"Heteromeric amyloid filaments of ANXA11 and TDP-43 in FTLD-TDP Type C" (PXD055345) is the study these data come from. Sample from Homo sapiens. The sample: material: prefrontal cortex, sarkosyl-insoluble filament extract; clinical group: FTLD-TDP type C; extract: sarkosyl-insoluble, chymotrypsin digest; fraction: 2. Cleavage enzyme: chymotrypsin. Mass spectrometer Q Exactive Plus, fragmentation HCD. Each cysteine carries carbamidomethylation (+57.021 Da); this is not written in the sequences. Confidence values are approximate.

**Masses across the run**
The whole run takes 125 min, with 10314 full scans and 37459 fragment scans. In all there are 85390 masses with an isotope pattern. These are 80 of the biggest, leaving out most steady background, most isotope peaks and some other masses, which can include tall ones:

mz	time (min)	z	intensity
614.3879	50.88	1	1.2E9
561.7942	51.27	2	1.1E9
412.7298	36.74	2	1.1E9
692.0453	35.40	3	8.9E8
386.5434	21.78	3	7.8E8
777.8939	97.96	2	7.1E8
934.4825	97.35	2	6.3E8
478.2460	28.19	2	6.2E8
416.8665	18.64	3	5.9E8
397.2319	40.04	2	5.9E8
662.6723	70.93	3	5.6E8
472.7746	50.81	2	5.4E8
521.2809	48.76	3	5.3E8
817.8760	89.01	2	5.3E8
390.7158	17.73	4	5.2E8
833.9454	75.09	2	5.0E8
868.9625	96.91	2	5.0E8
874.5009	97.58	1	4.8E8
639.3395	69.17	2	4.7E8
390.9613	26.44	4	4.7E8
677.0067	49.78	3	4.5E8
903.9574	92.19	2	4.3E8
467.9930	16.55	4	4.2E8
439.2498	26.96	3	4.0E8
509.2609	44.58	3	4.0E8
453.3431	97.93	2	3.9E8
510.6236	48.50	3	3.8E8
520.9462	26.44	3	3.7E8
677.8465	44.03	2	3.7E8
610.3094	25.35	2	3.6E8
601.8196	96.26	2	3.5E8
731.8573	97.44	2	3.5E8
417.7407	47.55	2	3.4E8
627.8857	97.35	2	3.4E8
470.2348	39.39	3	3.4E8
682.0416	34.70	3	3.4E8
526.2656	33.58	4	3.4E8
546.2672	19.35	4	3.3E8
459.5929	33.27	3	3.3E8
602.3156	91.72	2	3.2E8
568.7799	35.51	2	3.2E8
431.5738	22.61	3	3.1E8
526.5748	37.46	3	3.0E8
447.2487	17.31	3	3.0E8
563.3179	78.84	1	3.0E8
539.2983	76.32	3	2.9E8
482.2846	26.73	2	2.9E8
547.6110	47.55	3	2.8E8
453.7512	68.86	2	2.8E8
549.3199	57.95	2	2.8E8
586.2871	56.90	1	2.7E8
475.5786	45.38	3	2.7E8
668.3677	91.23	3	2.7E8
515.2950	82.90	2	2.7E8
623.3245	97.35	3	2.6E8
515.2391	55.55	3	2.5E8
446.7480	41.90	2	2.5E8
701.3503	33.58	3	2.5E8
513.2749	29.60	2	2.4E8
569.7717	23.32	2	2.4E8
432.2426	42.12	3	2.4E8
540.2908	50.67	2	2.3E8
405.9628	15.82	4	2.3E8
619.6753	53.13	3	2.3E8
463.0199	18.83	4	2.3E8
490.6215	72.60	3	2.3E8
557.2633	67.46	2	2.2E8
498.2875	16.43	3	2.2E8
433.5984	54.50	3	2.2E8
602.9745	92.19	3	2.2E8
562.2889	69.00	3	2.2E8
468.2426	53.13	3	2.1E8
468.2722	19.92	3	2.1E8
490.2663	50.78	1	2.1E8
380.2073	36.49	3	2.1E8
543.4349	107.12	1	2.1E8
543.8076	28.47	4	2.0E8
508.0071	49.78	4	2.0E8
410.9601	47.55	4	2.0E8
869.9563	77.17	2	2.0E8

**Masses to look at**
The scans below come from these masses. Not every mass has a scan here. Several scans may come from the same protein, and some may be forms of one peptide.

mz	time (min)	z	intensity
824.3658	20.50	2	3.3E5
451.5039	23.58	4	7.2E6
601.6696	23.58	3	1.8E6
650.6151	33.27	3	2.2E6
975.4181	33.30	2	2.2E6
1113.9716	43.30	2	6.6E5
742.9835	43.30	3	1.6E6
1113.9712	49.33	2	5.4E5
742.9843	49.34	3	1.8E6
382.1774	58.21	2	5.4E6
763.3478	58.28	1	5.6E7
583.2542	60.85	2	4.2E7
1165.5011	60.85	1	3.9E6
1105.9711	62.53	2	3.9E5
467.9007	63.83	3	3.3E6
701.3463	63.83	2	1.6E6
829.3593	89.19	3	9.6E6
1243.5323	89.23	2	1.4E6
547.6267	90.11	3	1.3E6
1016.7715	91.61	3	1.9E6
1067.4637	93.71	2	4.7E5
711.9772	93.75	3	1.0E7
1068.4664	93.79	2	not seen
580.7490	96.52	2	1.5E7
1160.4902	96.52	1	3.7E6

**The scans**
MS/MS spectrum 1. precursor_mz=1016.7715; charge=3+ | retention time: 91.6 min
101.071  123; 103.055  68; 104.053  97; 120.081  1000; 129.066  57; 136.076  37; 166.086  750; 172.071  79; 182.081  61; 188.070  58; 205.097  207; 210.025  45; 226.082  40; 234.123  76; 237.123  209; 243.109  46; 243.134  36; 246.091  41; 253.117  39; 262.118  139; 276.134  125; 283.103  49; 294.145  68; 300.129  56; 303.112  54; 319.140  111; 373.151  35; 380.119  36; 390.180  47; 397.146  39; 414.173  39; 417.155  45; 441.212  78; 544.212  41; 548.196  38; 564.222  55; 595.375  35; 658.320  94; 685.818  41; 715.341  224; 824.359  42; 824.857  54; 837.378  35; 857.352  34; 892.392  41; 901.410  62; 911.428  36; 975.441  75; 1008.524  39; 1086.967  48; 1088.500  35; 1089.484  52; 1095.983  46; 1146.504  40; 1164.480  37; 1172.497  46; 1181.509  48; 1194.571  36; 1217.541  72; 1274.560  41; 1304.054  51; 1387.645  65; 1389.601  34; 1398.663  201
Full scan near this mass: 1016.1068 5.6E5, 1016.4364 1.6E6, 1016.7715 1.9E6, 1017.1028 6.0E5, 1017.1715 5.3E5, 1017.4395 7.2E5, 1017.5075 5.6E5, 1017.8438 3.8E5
Candidate: GNQGGFGNSRGGGAGLGN(deam)NQGSNMGGGMNFGAF with an M+1 precursor (35%); or GNQGGFGNSRGGGAGLGNN(deam)QGSNMGGGMNFGAF with an M+1 precursor (35%); or GNQGGFGNSRGGGAGLGNNQGSNMGGGMNFGAF with an M+2 precursor (10%); or GNQGGFGNSRGGGAGLGNNQGSN(deam)MGGGMNFGAF with an M+1 precursor (5%)
The 1 Da shift has two readings: isotope or deamidation.
Peak identities under the best match: imm(Q) (101.071) | imm(M) (104.053) | imm(F) (120.081) | int GA (129.066) | y1 (166.086) | b2 (172.071) | int GF (205.097) | int NF-CO (234.123) | y2 (237.123) | int NQ (243.109) | int NM (246.091) | int NF (262.118) | y3-H2O (276.134) | b3-NH3 (283.103) | y3 (294.145) | b3 (300.129) | int NMG (303.112) | int FGN (319.140) | int QGGF (390.180) | b5-NH3 (397.146) | b5 (414.173) | y4 (441.212) | b6-NH3 (544.212) | b16-NH3²⁺ (685.818) | b19²⁺ (837.378) | y9 (857.352) | b20-H2O²⁺ (892.392) | b20²⁺ (901.410) | b10 (975.441) | b24-H2O²⁺ (1086.967) | b12 (1089.484) | b24²⁺ (1095.983) | b13 (1146.504) | b27-H2O²⁺ (1172.497) | b27²⁺ (1181.509) | b14 (1217.541) | b15 (1274.560) | b29²⁺ (1304.054) | b16 (1387.645)

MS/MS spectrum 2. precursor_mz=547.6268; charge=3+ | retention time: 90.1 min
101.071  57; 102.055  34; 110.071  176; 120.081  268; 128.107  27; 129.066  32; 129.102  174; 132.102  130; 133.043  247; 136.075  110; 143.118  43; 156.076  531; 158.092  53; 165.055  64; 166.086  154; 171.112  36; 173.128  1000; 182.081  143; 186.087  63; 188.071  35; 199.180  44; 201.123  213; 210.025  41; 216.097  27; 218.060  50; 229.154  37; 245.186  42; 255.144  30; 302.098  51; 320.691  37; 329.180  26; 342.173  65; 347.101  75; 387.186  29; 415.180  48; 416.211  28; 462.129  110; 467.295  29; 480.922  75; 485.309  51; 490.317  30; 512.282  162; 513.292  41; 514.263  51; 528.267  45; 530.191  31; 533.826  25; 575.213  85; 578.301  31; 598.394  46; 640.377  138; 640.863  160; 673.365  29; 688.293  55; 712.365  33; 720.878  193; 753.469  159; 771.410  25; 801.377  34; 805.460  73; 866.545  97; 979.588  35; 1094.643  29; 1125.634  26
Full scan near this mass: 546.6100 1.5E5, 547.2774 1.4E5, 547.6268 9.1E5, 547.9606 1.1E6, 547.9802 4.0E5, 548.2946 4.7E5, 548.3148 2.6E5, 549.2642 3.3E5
Candidate: SLCGEDLIIKGISVH (90%)
Peak identities: imm(E) (102.055) | imm(H) (110.071) | imm(C(cam)) (133.043) | int GI-CO (143.118) | y1 (156.076) | int GI (171.112) | a2 (173.128) | b2 (201.123) | int CG (218.060) | y2 (255.144) | int GED (302.098) | y6²⁺ (320.691) | y3 (342.173) | int CGE (347.101) | int GEDL (415.180) | int CGED (462.129) | y13³⁺ (480.922) | y9²⁺ (490.317) | y5 (512.282) | y6 (640.377) | y12²⁺ (640.863) | y13-NH3²⁺ (712.365) | y13²⁺ (720.878) | y8 (866.545)

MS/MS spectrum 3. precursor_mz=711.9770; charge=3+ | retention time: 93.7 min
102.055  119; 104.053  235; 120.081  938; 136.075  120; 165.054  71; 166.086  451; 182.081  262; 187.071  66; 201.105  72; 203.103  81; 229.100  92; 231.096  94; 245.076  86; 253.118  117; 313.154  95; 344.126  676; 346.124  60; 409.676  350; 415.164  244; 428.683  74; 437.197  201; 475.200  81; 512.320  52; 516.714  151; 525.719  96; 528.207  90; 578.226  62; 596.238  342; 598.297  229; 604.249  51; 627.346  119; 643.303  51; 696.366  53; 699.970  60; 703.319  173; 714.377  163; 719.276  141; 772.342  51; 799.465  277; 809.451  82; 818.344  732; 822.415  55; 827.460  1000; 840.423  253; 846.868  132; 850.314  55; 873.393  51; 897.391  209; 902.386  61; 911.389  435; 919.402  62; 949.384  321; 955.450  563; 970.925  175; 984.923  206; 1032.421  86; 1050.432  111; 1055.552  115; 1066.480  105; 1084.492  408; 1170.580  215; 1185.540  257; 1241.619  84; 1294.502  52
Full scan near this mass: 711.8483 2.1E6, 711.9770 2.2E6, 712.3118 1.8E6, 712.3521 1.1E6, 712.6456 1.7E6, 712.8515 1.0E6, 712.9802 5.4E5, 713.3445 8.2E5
Candidate: VGRCTEDMTEDELREFF (99%)
Peak identities: imm(E) (102.055) | imm(M) (104.053) | imm(F) (120.081) | y1 (166.086) | int TE-CO (203.103) | int TE (231.096) | int ED (245.076) | y2 (313.154) | int TED (346.124) | b7²⁺ (409.676) | b8²⁺ (475.200) | b9-H2O²⁺ (516.714) | b9²⁺ (525.719) | y4 (598.297) | b6 (703.319) | b7 (818.344) | y6-H2O (822.415) | y6 (840.423) | b14²⁺ (846.868) | b15-H2O²⁺ (902.386) | b15²⁺ (911.389) | b8 (949.384) | y7 (955.450) | b16²⁺ (984.923) | b9-H2O (1032.421) | b9 (1050.432) | y8-H2O (1066.480) | y8 (1084.492) | y9 (1185.540) | b11 (1294.502)
Probable second peptide in the scan: RELLDSLPMDAY, charge 2, m/z 711.85; its peaks: y1 (182.081) | y2 (253.118) | b4 (512.320) | y5 (596.238) | b5 (627.346) | b6 (714.377) | b7 (827.460) | b9 (1055.552) | b10 (1170.580) | b11 (1241.619)

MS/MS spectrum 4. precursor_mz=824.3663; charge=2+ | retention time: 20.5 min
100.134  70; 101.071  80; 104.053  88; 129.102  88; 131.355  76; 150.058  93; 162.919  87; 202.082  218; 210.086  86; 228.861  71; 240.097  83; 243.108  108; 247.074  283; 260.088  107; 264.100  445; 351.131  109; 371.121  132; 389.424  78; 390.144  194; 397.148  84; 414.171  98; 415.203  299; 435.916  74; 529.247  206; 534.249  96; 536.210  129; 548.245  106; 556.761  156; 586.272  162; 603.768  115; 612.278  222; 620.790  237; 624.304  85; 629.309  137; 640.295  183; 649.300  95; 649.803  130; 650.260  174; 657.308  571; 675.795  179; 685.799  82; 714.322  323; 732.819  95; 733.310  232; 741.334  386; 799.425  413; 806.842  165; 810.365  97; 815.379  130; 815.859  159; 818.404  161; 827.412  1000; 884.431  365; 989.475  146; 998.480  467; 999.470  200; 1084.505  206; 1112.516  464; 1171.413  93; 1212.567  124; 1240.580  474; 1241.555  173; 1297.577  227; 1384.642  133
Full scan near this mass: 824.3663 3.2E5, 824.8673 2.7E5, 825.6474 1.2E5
Candidate: GNSRGGGAGLGNNQGSNM (99%)
Peak identities: imm(Q) (101.071) | imm(M) (104.053) | y1 (150.058) | int NS (202.082) | int NQ (243.108) | y2-NH3 (247.074) | y2 (264.100) | y3 (351.131) | y4-H2O (390.144) | int GNNQ (414.171) | b4 (415.203) | b6 (529.247) | y5 (536.210) | b13-NH3²⁺ (548.245) | b13²⁺ (556.761) | b7 (586.272) | b14-NH3²⁺ (612.278) | b14²⁺ (620.790) | a8 (629.309) | b15-H2O²⁺ (640.295) | b15²⁺ (649.300) | b15²⁺ iso1 (649.803) | y6 (650.260) | b8 (657.308) | b9 (714.322) | b17-NH3²⁺ (741.334) | precursor-NH3²⁺ (815.859) | b10 (827.412) | b11 (884.431) | b12 (998.480) | b13 (1112.516) | b14 (1240.580) | b15 (1297.577) | b16 (1384.642)

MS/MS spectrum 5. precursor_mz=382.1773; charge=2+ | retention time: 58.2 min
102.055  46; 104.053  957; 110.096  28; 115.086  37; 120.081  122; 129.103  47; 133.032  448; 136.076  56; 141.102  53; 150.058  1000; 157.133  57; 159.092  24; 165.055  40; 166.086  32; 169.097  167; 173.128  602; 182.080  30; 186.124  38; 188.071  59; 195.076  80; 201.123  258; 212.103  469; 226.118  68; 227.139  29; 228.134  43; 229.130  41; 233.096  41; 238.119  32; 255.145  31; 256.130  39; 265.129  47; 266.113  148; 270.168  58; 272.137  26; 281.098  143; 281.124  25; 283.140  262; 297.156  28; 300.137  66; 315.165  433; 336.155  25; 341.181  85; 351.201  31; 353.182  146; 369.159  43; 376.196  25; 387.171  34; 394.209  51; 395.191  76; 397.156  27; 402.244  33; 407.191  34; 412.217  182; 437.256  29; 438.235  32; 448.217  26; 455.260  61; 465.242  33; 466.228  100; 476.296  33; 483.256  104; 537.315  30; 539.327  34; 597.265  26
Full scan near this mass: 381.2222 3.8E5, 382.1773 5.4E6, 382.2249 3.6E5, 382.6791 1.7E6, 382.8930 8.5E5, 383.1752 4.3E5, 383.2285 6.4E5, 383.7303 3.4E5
Candidate: SINPAMM (98%)
Peak identities: imm(M) (104.053) | int PA-CO (141.102) | y1 (150.058) | int PA (169.097) | a2 (173.128) | b2 (201.123) | int NP (212.103) | int IN (228.134) | y2 (281.098) | int NPA (283.140) | b3-H2O (297.156) | int PAM (300.137) | b3 (315.165) | b4-H2O (394.209) | b4-NH3 (395.191) | b4 (412.217) | a5 (455.260) | b5-H2O (465.242) | b5-NH3 (466.228) | b5 (483.256) | b6-NH3 (597.265)

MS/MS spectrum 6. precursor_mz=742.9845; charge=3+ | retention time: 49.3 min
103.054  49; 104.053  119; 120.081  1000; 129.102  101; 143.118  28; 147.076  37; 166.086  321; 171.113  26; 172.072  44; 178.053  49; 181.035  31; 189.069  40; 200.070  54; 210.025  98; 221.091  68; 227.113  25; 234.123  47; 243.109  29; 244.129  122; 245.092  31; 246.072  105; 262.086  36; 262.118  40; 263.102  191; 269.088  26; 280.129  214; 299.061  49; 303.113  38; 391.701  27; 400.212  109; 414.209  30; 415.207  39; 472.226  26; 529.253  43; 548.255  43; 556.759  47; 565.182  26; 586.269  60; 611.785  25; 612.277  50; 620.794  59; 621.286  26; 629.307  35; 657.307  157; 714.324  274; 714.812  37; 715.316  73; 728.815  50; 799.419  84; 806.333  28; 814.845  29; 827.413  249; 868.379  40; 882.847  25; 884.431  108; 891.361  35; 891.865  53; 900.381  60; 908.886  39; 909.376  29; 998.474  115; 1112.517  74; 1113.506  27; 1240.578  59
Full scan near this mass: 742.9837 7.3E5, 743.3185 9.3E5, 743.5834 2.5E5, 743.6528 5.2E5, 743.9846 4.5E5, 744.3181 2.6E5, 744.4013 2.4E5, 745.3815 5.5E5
Against scan 4, this peptide measures about 579.21 Da heavier. Recurring here: that scan's b9, b10, b11, b12, b13, b13²⁺, b14 and b14²⁺.
Candidate: GNSRGGGAGLGNNQGSNM(ox)GGGMNF (90%); or GNSRGGGAGLGNNQGSNMGGGM(ox)NF (5%)
These differ only in where the modification sits.
Peak identities under the best match: imm(M) (104.053) | imm(F) (120.081) | int GL-CO (143.118) | y1 (166.086) | int GL (171.113) | b2 (172.072) | int GM (189.069) | int NQ (243.109) | int NM(ox) (262.086) | y2-H2O (262.118) | y2-NH3 (263.102) | y2 (280.129) | int GMN (303.113) | b10²⁺ (414.209) | b4 (415.207) | b5 (472.226) | b6 (529.253) | b13-NH3²⁺ (548.255) | b13²⁺ (556.759) | b7 (586.269) | b14-H2O²⁺ (611.785) | b14-NH3²⁺ (612.277) | b14²⁺ (620.794) | a8 (629.307) | b8 (657.307) | b9 (714.324) | a10 (799.419) | b18-NH3²⁺ (814.845) | b10 (827.413) | b11 (884.431) | b21-NH3²⁺ (900.381) | b21²⁺ (908.886) | b12 (998.474) | b13 (1112.517) | b14 (1240.578)

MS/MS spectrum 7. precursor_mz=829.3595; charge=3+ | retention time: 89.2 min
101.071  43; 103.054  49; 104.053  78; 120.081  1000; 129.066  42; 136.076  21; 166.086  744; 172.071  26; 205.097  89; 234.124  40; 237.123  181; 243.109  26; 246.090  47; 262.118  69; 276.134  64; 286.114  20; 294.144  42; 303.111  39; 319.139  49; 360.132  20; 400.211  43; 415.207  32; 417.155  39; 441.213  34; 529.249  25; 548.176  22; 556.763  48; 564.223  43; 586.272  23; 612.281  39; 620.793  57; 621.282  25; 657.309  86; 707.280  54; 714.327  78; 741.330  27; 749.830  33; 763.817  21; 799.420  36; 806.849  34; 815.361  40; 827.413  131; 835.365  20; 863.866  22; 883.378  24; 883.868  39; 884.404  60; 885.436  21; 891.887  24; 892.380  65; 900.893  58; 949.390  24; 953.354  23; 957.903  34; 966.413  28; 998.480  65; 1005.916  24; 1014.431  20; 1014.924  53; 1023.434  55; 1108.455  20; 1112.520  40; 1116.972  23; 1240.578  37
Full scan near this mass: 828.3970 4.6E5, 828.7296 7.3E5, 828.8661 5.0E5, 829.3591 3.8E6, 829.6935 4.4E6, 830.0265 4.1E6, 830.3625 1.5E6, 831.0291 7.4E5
Against scan 4, this peptide measures about 838.34 Da heavier. The peaks in common include that scan's b8, b9, b10, b12, b13, b13²⁺, b14 and b14²⁺.
Candidate: GNSRGGGAGLGNNQGSNMGGGMNFGAF (99%)
Peak identities: imm(Q) (101.071) | imm(M) (104.053) | imm(F) (120.081) | int GA (129.066) | y1 (166.086) | b2 (172.071) | int FG (205.097) | int NF-CO (234.124) | y2 (237.123) | int NQ (243.109) | int NM (246.090) | int NF (262.118) | y3-H2O (276.134) | int GNN (286.114) | y3 (294.144) | int NMG (303.111) | int NFG (319.139) | int NMGG (360.132) | b4 (415.207) | y4 (441.213) | b6 (529.249) | b13²⁺ (556.763) | b7 (586.272) | b14-NH3²⁺ (612.281) | b14²⁺ (620.793) | b8 (657.309) | b9 (714.327) | b17-NH3²⁺ (741.330) | a10 (799.420) | b18-NH3²⁺ (806.849) | b18²⁺ (815.361) | b10 (827.413) | b19-NH3²⁺ (835.365) | b20-NH3²⁺ (863.866) | b21-H2O²⁺ (891.887) | b21-NH3²⁺ (892.380) | b21²⁺ (900.893) | b22-NH3²⁺ (957.903) | b22²⁺ (966.413) | b12 (998.480) | b23-H2O²⁺ (1014.431) | b23-NH3²⁺ (1014.924) | b23²⁺ (1023.434) | b13 (1112.520) | b25-NH3²⁺ (1116.972) | b14 (1240.578)

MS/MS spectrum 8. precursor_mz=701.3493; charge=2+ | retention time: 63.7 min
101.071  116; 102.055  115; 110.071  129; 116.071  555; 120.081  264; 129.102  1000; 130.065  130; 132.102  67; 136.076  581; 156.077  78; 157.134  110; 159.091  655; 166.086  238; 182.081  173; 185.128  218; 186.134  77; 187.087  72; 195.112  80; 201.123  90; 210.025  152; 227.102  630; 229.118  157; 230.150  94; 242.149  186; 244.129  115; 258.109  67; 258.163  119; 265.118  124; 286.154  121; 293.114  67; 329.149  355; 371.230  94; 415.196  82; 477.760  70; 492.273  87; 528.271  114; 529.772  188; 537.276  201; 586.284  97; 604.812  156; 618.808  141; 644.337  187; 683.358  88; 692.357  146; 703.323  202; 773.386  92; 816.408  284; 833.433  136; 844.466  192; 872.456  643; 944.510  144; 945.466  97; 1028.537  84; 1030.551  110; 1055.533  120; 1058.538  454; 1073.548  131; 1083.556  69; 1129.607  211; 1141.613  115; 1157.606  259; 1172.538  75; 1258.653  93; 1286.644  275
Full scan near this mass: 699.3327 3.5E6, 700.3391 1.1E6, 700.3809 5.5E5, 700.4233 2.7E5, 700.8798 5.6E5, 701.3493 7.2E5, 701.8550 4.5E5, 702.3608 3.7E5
Candidate: KTTEQDLKEYF (99%)
Peak identities: imm(Q) (101.071) | imm(E) (102.055) | imm(F) (120.081) | imm(Y) (136.076) | y1 (166.086) | b2 (230.150) | y2 (329.149) | int LKE (371.230) | b9-H2O²⁺ (528.271) | b9²⁺ (537.276) | y4 (586.284) | b10²⁺ (618.808) | b6 (703.323) | b7 (816.408) | b8 (944.510) | b9-H2O (1055.533) | b9 (1073.548) | y9 (1172.538)

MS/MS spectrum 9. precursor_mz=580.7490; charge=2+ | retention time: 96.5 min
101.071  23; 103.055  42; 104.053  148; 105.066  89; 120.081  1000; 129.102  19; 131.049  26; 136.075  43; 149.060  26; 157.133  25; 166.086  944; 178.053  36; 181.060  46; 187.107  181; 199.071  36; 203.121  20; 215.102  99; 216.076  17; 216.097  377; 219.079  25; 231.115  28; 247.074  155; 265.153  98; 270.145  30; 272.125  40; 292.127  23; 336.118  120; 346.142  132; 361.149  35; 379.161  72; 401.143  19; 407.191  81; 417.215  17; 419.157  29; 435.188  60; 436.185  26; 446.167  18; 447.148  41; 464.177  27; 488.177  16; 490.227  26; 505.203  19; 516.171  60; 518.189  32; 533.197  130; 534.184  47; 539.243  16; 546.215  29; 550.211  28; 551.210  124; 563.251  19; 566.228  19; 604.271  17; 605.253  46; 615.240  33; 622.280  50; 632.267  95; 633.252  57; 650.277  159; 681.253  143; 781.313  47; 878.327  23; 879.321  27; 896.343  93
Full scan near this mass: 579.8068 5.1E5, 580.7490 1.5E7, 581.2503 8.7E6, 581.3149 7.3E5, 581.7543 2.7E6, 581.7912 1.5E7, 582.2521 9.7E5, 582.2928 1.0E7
Candidate: SQYGDVMDVF (99%)
Peak identities: imm(Q) (101.071) | imm(M) (104.053) | imm(F) (120.081) | imm(Y) (136.075) | y1 (166.086) | int DV-CO (187.107) | b2-NH3 (199.071) | int VM-CO (203.121) | int DV (215.102) | b2 (216.097) | int MD-CO (219.079) | int VM (231.115) | int MD (247.074) | y2 (265.153) | int GDV (272.125) | int QY (292.127) | int YGD (336.118) | int DVM (346.142) | b3-H2O (361.149) | b3 (379.161) | b4-NH3 (419.157) | int YGDV (435.188) | b4 (436.185) | int QYGD (464.177) | b5-H2O (533.197) | b5-NH3 (534.184) | b5 (551.210) | a6 (622.280) | b6-H2O (632.267) | b6-NH3 (633.252) | b6 (650.277) | b7 (781.313) | b8-H2O (878.327) | b8-NH3 (879.321) | b8 (896.343)

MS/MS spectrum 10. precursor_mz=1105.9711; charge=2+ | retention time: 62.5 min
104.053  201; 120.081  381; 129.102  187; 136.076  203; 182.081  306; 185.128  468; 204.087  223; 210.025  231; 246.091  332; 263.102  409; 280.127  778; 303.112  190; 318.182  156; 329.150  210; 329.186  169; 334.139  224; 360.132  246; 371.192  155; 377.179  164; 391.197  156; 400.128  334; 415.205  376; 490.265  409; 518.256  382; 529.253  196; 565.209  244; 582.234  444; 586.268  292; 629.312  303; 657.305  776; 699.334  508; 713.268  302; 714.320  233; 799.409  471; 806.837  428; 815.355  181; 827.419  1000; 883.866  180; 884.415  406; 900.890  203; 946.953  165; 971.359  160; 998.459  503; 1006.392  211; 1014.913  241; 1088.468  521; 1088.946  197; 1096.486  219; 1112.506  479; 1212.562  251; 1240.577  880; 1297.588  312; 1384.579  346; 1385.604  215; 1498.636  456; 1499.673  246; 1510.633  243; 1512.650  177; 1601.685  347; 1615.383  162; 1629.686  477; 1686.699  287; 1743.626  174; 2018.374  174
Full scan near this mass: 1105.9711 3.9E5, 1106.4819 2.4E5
Against scan 6, this peptide measures about 16.00 Da lighter. Recurring here: scan 6's b8, b9, b10, b11, b12, b13, b14 and y2. Moved by the same mass, divided by the ion's charge: scan 6's b21²⁺ to 900.890.
Candidate: GNSRGGGAGLGNNQGSNMGGGMNF (99%)
Peak identities: imm(M) (104.053) | imm(F) (120.081) | int NM (246.091) | y2-NH3 (263.102) | y2 (280.127) | int NMG (303.112) | int NMGG (360.132) | b4 (415.205) | b6 (529.253) | y6-NH3 (565.209) | y6 (582.234) | b7 (586.268) | a8 (629.312) | b8 (657.305) | y7 (713.268) | b9 (714.320) | a10 (799.409) | b18-NH3²⁺ (806.837) | b18²⁺ (815.355) | b10 (827.419) | b11 (884.415) | b21²⁺ (900.890) | y10 (971.359) | b12 (998.459) | b23-NH3²⁺ (1014.913) | b13 (1112.506) | b14 (1240.577) | b15 (1297.588) | b17 (1498.636) | b18 (1629.686) | b19 (1686.699)

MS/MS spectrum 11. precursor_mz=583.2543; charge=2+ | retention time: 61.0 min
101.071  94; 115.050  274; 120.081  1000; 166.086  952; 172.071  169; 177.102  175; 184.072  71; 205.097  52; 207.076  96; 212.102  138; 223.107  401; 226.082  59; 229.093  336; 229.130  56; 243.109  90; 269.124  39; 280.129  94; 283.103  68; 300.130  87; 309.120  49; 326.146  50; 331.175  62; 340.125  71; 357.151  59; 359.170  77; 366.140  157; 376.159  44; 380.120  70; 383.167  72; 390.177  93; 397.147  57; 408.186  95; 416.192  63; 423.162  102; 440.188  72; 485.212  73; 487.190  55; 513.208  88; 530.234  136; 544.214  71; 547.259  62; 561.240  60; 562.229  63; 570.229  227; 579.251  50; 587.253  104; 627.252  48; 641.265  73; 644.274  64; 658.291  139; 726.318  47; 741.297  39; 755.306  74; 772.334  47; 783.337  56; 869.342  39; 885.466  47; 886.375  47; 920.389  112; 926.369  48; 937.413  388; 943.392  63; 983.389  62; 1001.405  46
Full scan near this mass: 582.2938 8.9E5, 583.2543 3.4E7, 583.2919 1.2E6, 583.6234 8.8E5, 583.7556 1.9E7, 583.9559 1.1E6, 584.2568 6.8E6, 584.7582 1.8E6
Candidate: GGNPGGFGNQGGF (99%)
Peak identities: imm(Q) (101.071) | b2 (115.050) | imm(F) (120.081) | y1 (166.086) | int GN (172.071) | y2-H2O (205.097) | int NP (212.102) | y2 (223.107) | b3 (229.093) | int NQ (243.109) | int GNP (269.124) | y3 (280.129) | int GNQ (300.130) | b4-NH3 (309.120) | b4 (326.146) | int GNQG (357.151) | int PGGF (359.170) | b5-NH3 (366.140) | int GFGN (376.159) | b5 (383.167) | y4-H2O (390.177) | y4 (408.186) | int PGGFG (416.192) | b6-NH3 (423.162) | b6 (440.188) | int PGGFGN (530.234) | y6-NH3 (562.229) | b7-NH3 (570.229) | y6 (579.251) | b7 (587.253) | b8-NH3 (627.252) | b8 (644.274) | y7 (726.318) | b9-NH3 (741.297) | y8 (783.337) | b10-NH3 (869.342) | b10 (886.375) | y10-NH3 (920.389) | b11-NH3 (926.369) | y10 (937.413) | b11 (943.392) | b12-NH3 (983.389)

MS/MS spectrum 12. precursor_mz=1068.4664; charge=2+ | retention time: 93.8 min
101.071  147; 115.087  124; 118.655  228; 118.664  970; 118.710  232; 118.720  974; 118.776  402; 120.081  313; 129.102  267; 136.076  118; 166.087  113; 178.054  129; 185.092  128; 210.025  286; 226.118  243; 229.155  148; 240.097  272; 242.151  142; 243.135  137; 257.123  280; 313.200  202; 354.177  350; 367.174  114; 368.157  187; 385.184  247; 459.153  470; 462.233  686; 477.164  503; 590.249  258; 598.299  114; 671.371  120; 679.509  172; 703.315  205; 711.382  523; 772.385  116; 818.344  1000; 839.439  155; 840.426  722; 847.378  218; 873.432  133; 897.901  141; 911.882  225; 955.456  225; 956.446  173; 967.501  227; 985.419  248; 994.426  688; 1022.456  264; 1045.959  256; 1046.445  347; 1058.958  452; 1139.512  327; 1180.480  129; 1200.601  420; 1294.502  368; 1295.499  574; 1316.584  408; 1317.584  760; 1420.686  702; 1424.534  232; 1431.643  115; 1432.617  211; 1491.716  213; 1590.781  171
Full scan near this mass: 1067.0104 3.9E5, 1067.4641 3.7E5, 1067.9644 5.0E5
Candidate: VGRCTEDMTEDELREFF with an M+2 precursor (99%)
Peak identities: imm(F) (120.081) | a2 (129.102) | y1 (166.087) | b3 (313.200) | int TEDM (477.164) | b10²⁺ (590.249) | y4 (598.299) | b6 (703.315) | y5 (711.382) | b7 (818.344) | y6 (840.426) | y7 (955.456) | precursor-NH3²⁺ (1058.958) | b11 (1294.502) | b11 iso1 (1295.499) | y10 (1316.584) | y10 iso1 (1317.584)

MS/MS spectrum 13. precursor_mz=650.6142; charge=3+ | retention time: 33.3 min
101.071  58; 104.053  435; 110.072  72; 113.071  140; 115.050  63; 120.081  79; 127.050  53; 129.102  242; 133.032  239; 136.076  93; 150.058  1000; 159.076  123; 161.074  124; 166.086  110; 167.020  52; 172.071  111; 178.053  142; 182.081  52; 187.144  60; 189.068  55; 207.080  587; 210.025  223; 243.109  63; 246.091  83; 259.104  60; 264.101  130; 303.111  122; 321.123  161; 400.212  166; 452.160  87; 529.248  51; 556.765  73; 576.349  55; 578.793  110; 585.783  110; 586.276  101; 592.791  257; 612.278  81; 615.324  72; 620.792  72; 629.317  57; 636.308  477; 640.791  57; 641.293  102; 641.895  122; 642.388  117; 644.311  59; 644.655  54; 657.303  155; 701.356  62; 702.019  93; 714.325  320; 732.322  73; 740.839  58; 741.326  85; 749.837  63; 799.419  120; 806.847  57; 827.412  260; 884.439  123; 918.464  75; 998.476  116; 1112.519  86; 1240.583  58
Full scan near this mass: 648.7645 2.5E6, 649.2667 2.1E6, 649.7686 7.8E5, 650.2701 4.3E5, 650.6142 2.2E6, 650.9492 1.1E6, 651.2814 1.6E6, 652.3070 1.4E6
Against scan 10, the neutral mass is about 261.11 Da lighter. The peaks in common include that scan's b6, b8, b9, b10, b12, b13 and b14. Shifted by that mass: that scan's y6 to 321.123 (y4 here), y7 to 452.160 (y5 here).
Candidate: GNSRGGGAGLGNNQGSNMGGGM (99%)
Peak identities: imm(Q) (101.071) | imm(M) (104.053) | int GG (115.050) | y1 (150.058) | b2 (172.071) | y2-H2O (189.068) | y2 (207.080) | int NQ (243.109) | y3-H2O (246.091) | b3 (259.104) | y3 (264.101) | y4-H2O (303.111) | y4 (321.123) | y5 (452.160) | b6 (529.248) | b13²⁺ (556.765) | b14-NH3²⁺ (612.278) | b14²⁺ (620.792) | b15-NH3²⁺ (640.791) | b8 (657.303) | b9 (714.325) | b17-H2O²⁺ (740.839) | b17-NH3²⁺ (741.326) | b17²⁺ (749.837) | a10 (799.419) | b18-NH3²⁺ (806.847) | b10 (827.412) | b11 (884.439) | b12 (998.476) | b13 (1112.519) | b14 (1240.583)

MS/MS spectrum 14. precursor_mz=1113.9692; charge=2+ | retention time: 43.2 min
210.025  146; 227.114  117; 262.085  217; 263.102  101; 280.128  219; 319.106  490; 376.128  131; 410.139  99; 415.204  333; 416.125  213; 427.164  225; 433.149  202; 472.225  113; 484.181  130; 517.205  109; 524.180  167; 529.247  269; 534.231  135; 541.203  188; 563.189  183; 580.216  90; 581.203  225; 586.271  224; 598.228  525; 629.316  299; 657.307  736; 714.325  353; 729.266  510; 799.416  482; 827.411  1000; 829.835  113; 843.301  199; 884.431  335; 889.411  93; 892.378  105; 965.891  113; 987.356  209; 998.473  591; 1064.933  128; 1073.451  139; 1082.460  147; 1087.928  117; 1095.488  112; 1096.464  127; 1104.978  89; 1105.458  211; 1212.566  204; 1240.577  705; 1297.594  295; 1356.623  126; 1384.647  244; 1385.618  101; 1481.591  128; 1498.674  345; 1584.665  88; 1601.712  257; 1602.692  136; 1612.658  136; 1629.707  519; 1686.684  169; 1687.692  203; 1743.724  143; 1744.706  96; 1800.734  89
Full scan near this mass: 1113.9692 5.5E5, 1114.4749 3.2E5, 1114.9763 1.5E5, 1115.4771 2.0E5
The same neutral mass as scan 6, in a different charge state, but 6 min earlier. A modification may sit on another residue here, which would move the fragments between the two sites. Shared peaks include scan 6's b7, b8, b9, b10, b11, b12, b14 and y2.
Candidate: GNSRGGGAGLGNNQGSNMGGGM(ox)NF (99%)
Peak identities: int M(ox)N (262.085) | y2-NH3 (263.102) | y2 (280.128) | int GM(ox)N (319.106) | int GGM(ox)N (376.128) | y3-NH3 (410.139) | b4 (415.204) | y3 (427.164) | b5 (472.225) | y4 (484.181) | y5-NH3 (524.180) | b6 (529.247) | y6-CH4SO (534.231) | y5 (541.203) | y6-NH3 (581.203) | b7 (586.271) | y6 (598.228) | b8 (657.307) | b9 (714.325) | y7 (729.266) | a10 (799.416) | b10 (827.411) | y8 (843.301) | b11 (884.431) | b21-NH3²⁺ (892.378) | b22-NH3²⁺ (965.891) | y10 (987.356) | b12 (998.473) | b13-NH3 (1095.488) | precursor-H2O²⁺ (1104.978) | precursor-NH3²⁺ (1105.458) | b14 (1240.577) | b15 (1297.594) | b17 (1498.674) | a18 (1601.712) | b18 (1629.707)

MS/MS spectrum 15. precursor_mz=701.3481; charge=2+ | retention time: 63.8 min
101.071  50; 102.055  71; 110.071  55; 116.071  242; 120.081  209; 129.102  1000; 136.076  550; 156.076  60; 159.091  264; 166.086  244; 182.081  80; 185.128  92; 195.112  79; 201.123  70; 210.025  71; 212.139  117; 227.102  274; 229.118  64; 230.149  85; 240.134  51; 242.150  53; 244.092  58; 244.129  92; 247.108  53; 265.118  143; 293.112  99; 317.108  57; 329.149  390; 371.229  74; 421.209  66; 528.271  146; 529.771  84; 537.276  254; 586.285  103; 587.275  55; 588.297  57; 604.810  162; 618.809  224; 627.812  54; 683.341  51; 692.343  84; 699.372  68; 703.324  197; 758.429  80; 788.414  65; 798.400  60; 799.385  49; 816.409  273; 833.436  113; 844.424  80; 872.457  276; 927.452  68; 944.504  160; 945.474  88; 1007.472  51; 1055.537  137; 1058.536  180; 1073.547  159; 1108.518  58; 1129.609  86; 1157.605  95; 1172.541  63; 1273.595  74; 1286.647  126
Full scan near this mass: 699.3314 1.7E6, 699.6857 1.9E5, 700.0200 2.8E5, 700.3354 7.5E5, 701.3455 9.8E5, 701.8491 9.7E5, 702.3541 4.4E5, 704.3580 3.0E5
The same precursor as scan 8 and at about the same time. Recurring here: that scan's b8, b9, b9²⁺, b10²⁺, y1, y2, y4 and y9.
Candidate: KTTEQDLKEYF (99%)
Peak identities: imm(Q) (101.071) | imm(E) (102.055) | imm(F) (120.081) | imm(Y) (136.076) | y1 (166.086) | int DL-CO (201.123) | b2-H2O (212.139) | int DL (229.118) | b2 (230.149) | int QD (244.092) | int EY-CO (265.118) | int EY (293.112) | y2 (329.149) | int LKE (371.229) | int KEY (421.209) | b9-H2O²⁺ (528.271) | b9²⁺ (537.276) | y4 (586.285) | b5 (588.297) | b10²⁺ (618.809) | precursor-H2O²⁺ (692.343) | y5 (699.372) | b6 (703.324) | a7 (788.414) | b7-H2O (798.400) | b7-NH3 (799.385) | b7 (816.409) | b8 (944.504) | b9-H2O (1055.537) | b9 (1073.547) | y9 (1172.541) | y10 (1273.595)

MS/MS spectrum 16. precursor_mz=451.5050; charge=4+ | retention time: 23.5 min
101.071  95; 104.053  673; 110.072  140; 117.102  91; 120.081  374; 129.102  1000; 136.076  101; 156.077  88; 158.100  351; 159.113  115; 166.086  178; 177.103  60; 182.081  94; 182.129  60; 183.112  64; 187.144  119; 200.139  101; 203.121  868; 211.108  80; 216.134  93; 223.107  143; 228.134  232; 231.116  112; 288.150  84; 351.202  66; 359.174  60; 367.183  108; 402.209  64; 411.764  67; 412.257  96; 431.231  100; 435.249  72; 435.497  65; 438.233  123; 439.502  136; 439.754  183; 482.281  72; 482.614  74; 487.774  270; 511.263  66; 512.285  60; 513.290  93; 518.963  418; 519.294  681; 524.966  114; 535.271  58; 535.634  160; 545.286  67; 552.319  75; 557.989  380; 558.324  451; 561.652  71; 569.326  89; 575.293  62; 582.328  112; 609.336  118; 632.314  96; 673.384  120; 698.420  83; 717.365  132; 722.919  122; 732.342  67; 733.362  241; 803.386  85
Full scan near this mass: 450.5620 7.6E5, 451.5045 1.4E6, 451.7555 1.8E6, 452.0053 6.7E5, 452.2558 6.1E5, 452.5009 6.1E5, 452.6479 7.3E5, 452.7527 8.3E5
Candidate: MVQVKKDLKTGHSKGF (99%)
Peak identities: imm(Q) (101.071) | imm(M) (104.053) | imm(H) (110.072) | imm(F) (120.081) | y1 (166.086) | int VQ-CO (200.139) | a2 (203.121) | y4-NH3²⁺ (211.108) | int SK (216.134) | y2 (223.107) | int VQ (228.134) | b2 (231.116) | y5²⁺ (288.150) | y3 (351.202) | b3 (359.174) | y7²⁺ (367.183) | y8²⁺ (431.231) | y4 (438.233) | y13³⁺ (482.281) | y13³⁺ iso1 (482.614) | y9²⁺ (487.774) | y14³⁺ (524.966) | y10²⁺ (545.286) | y15³⁺ (557.989) | y15³⁺ iso1 (558.324) | y5 (575.293) | y11²⁺ (609.336) | y6 (632.314) | y12²⁺ (673.384) | y13²⁺ (722.919) | y7 (733.362)

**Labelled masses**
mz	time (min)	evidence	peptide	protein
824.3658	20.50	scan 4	GNSRGGGAGLGNNQGSNM	TARDBP
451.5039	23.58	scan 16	MVQVKKDLKTGHSKGF	TARDBP
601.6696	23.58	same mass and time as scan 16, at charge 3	MVQVKKDLKTGHSKGF	TARDBP
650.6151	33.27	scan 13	GNSRGGGAGLGNNQGSNMGGGM	TARDBP
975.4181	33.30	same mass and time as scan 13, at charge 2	GNSRGGGAGLGNNQGSNMGGGM	TARDBP
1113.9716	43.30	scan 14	GNSRGGGAGLGNNQGSNMGGGM(ox)NF	TARDBP
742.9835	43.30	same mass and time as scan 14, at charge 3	GNSRGGGAGLGNNQGSNMGGGM(ox)NF	TARDBP
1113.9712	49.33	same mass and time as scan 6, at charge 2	GNSRGGGAGLGNNQGSNM(ox)GGGMNF (site uncertain)	TARDBP
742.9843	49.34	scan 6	GNSRGGGAGLGNNQGSNM(ox)GGGMNF (site uncertain)	TARDBP
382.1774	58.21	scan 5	SINPAMM	TARDBP
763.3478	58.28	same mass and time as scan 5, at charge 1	SINPAMM	TARDBP
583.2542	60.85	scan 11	GGNPGGFGNQGGF	TARDBP
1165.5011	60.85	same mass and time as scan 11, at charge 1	GGNPGGFGNQGGF	TARDBP
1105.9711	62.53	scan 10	GNSRGGGAGLGNNQGSNMGGGMNF	TARDBP
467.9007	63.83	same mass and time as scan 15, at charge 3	KTTEQDLKEYF	TARDBP
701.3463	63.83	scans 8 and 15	KTTEQDLKEYF	TARDBP
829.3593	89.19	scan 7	GNSRGGGAGLGNNQGSNMGGGMNFGAF	TARDBP
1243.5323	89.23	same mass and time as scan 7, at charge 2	GNSRGGGAGLGNNQGSNMGGGMNFGAF	TARDBP
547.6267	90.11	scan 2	SLCGEDLIIKGISVH	-
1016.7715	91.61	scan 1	GNQGGFGNSRGGGAGLGN(deam)NQGSNMGGGMNFGAF with an M+1 precursor (uncertain)	TARDBP
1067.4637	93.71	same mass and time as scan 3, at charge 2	VGRCTEDMTEDELREFF	TARDBP
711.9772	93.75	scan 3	VGRCTEDMTEDELREFF	TARDBP
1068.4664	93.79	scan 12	VGRCTEDMTEDELREFF with an M+2 precursor	TARDBP
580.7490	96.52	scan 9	SQYGDVMDVF	TARDBP
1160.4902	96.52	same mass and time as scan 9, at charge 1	SQYGDVMDVF	TARDBP

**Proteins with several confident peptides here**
- Scans 1, 3, 4, 5, 6, 7, 8, 9, 10, 11, 12, 13, 14, 15 and 16: 11 peptides of TAR DNA-binding protein 43 (TARDBP, Q13148). These scans cover residues 114-124, 132-147, 195-221 and 277-323 of its 414 residues.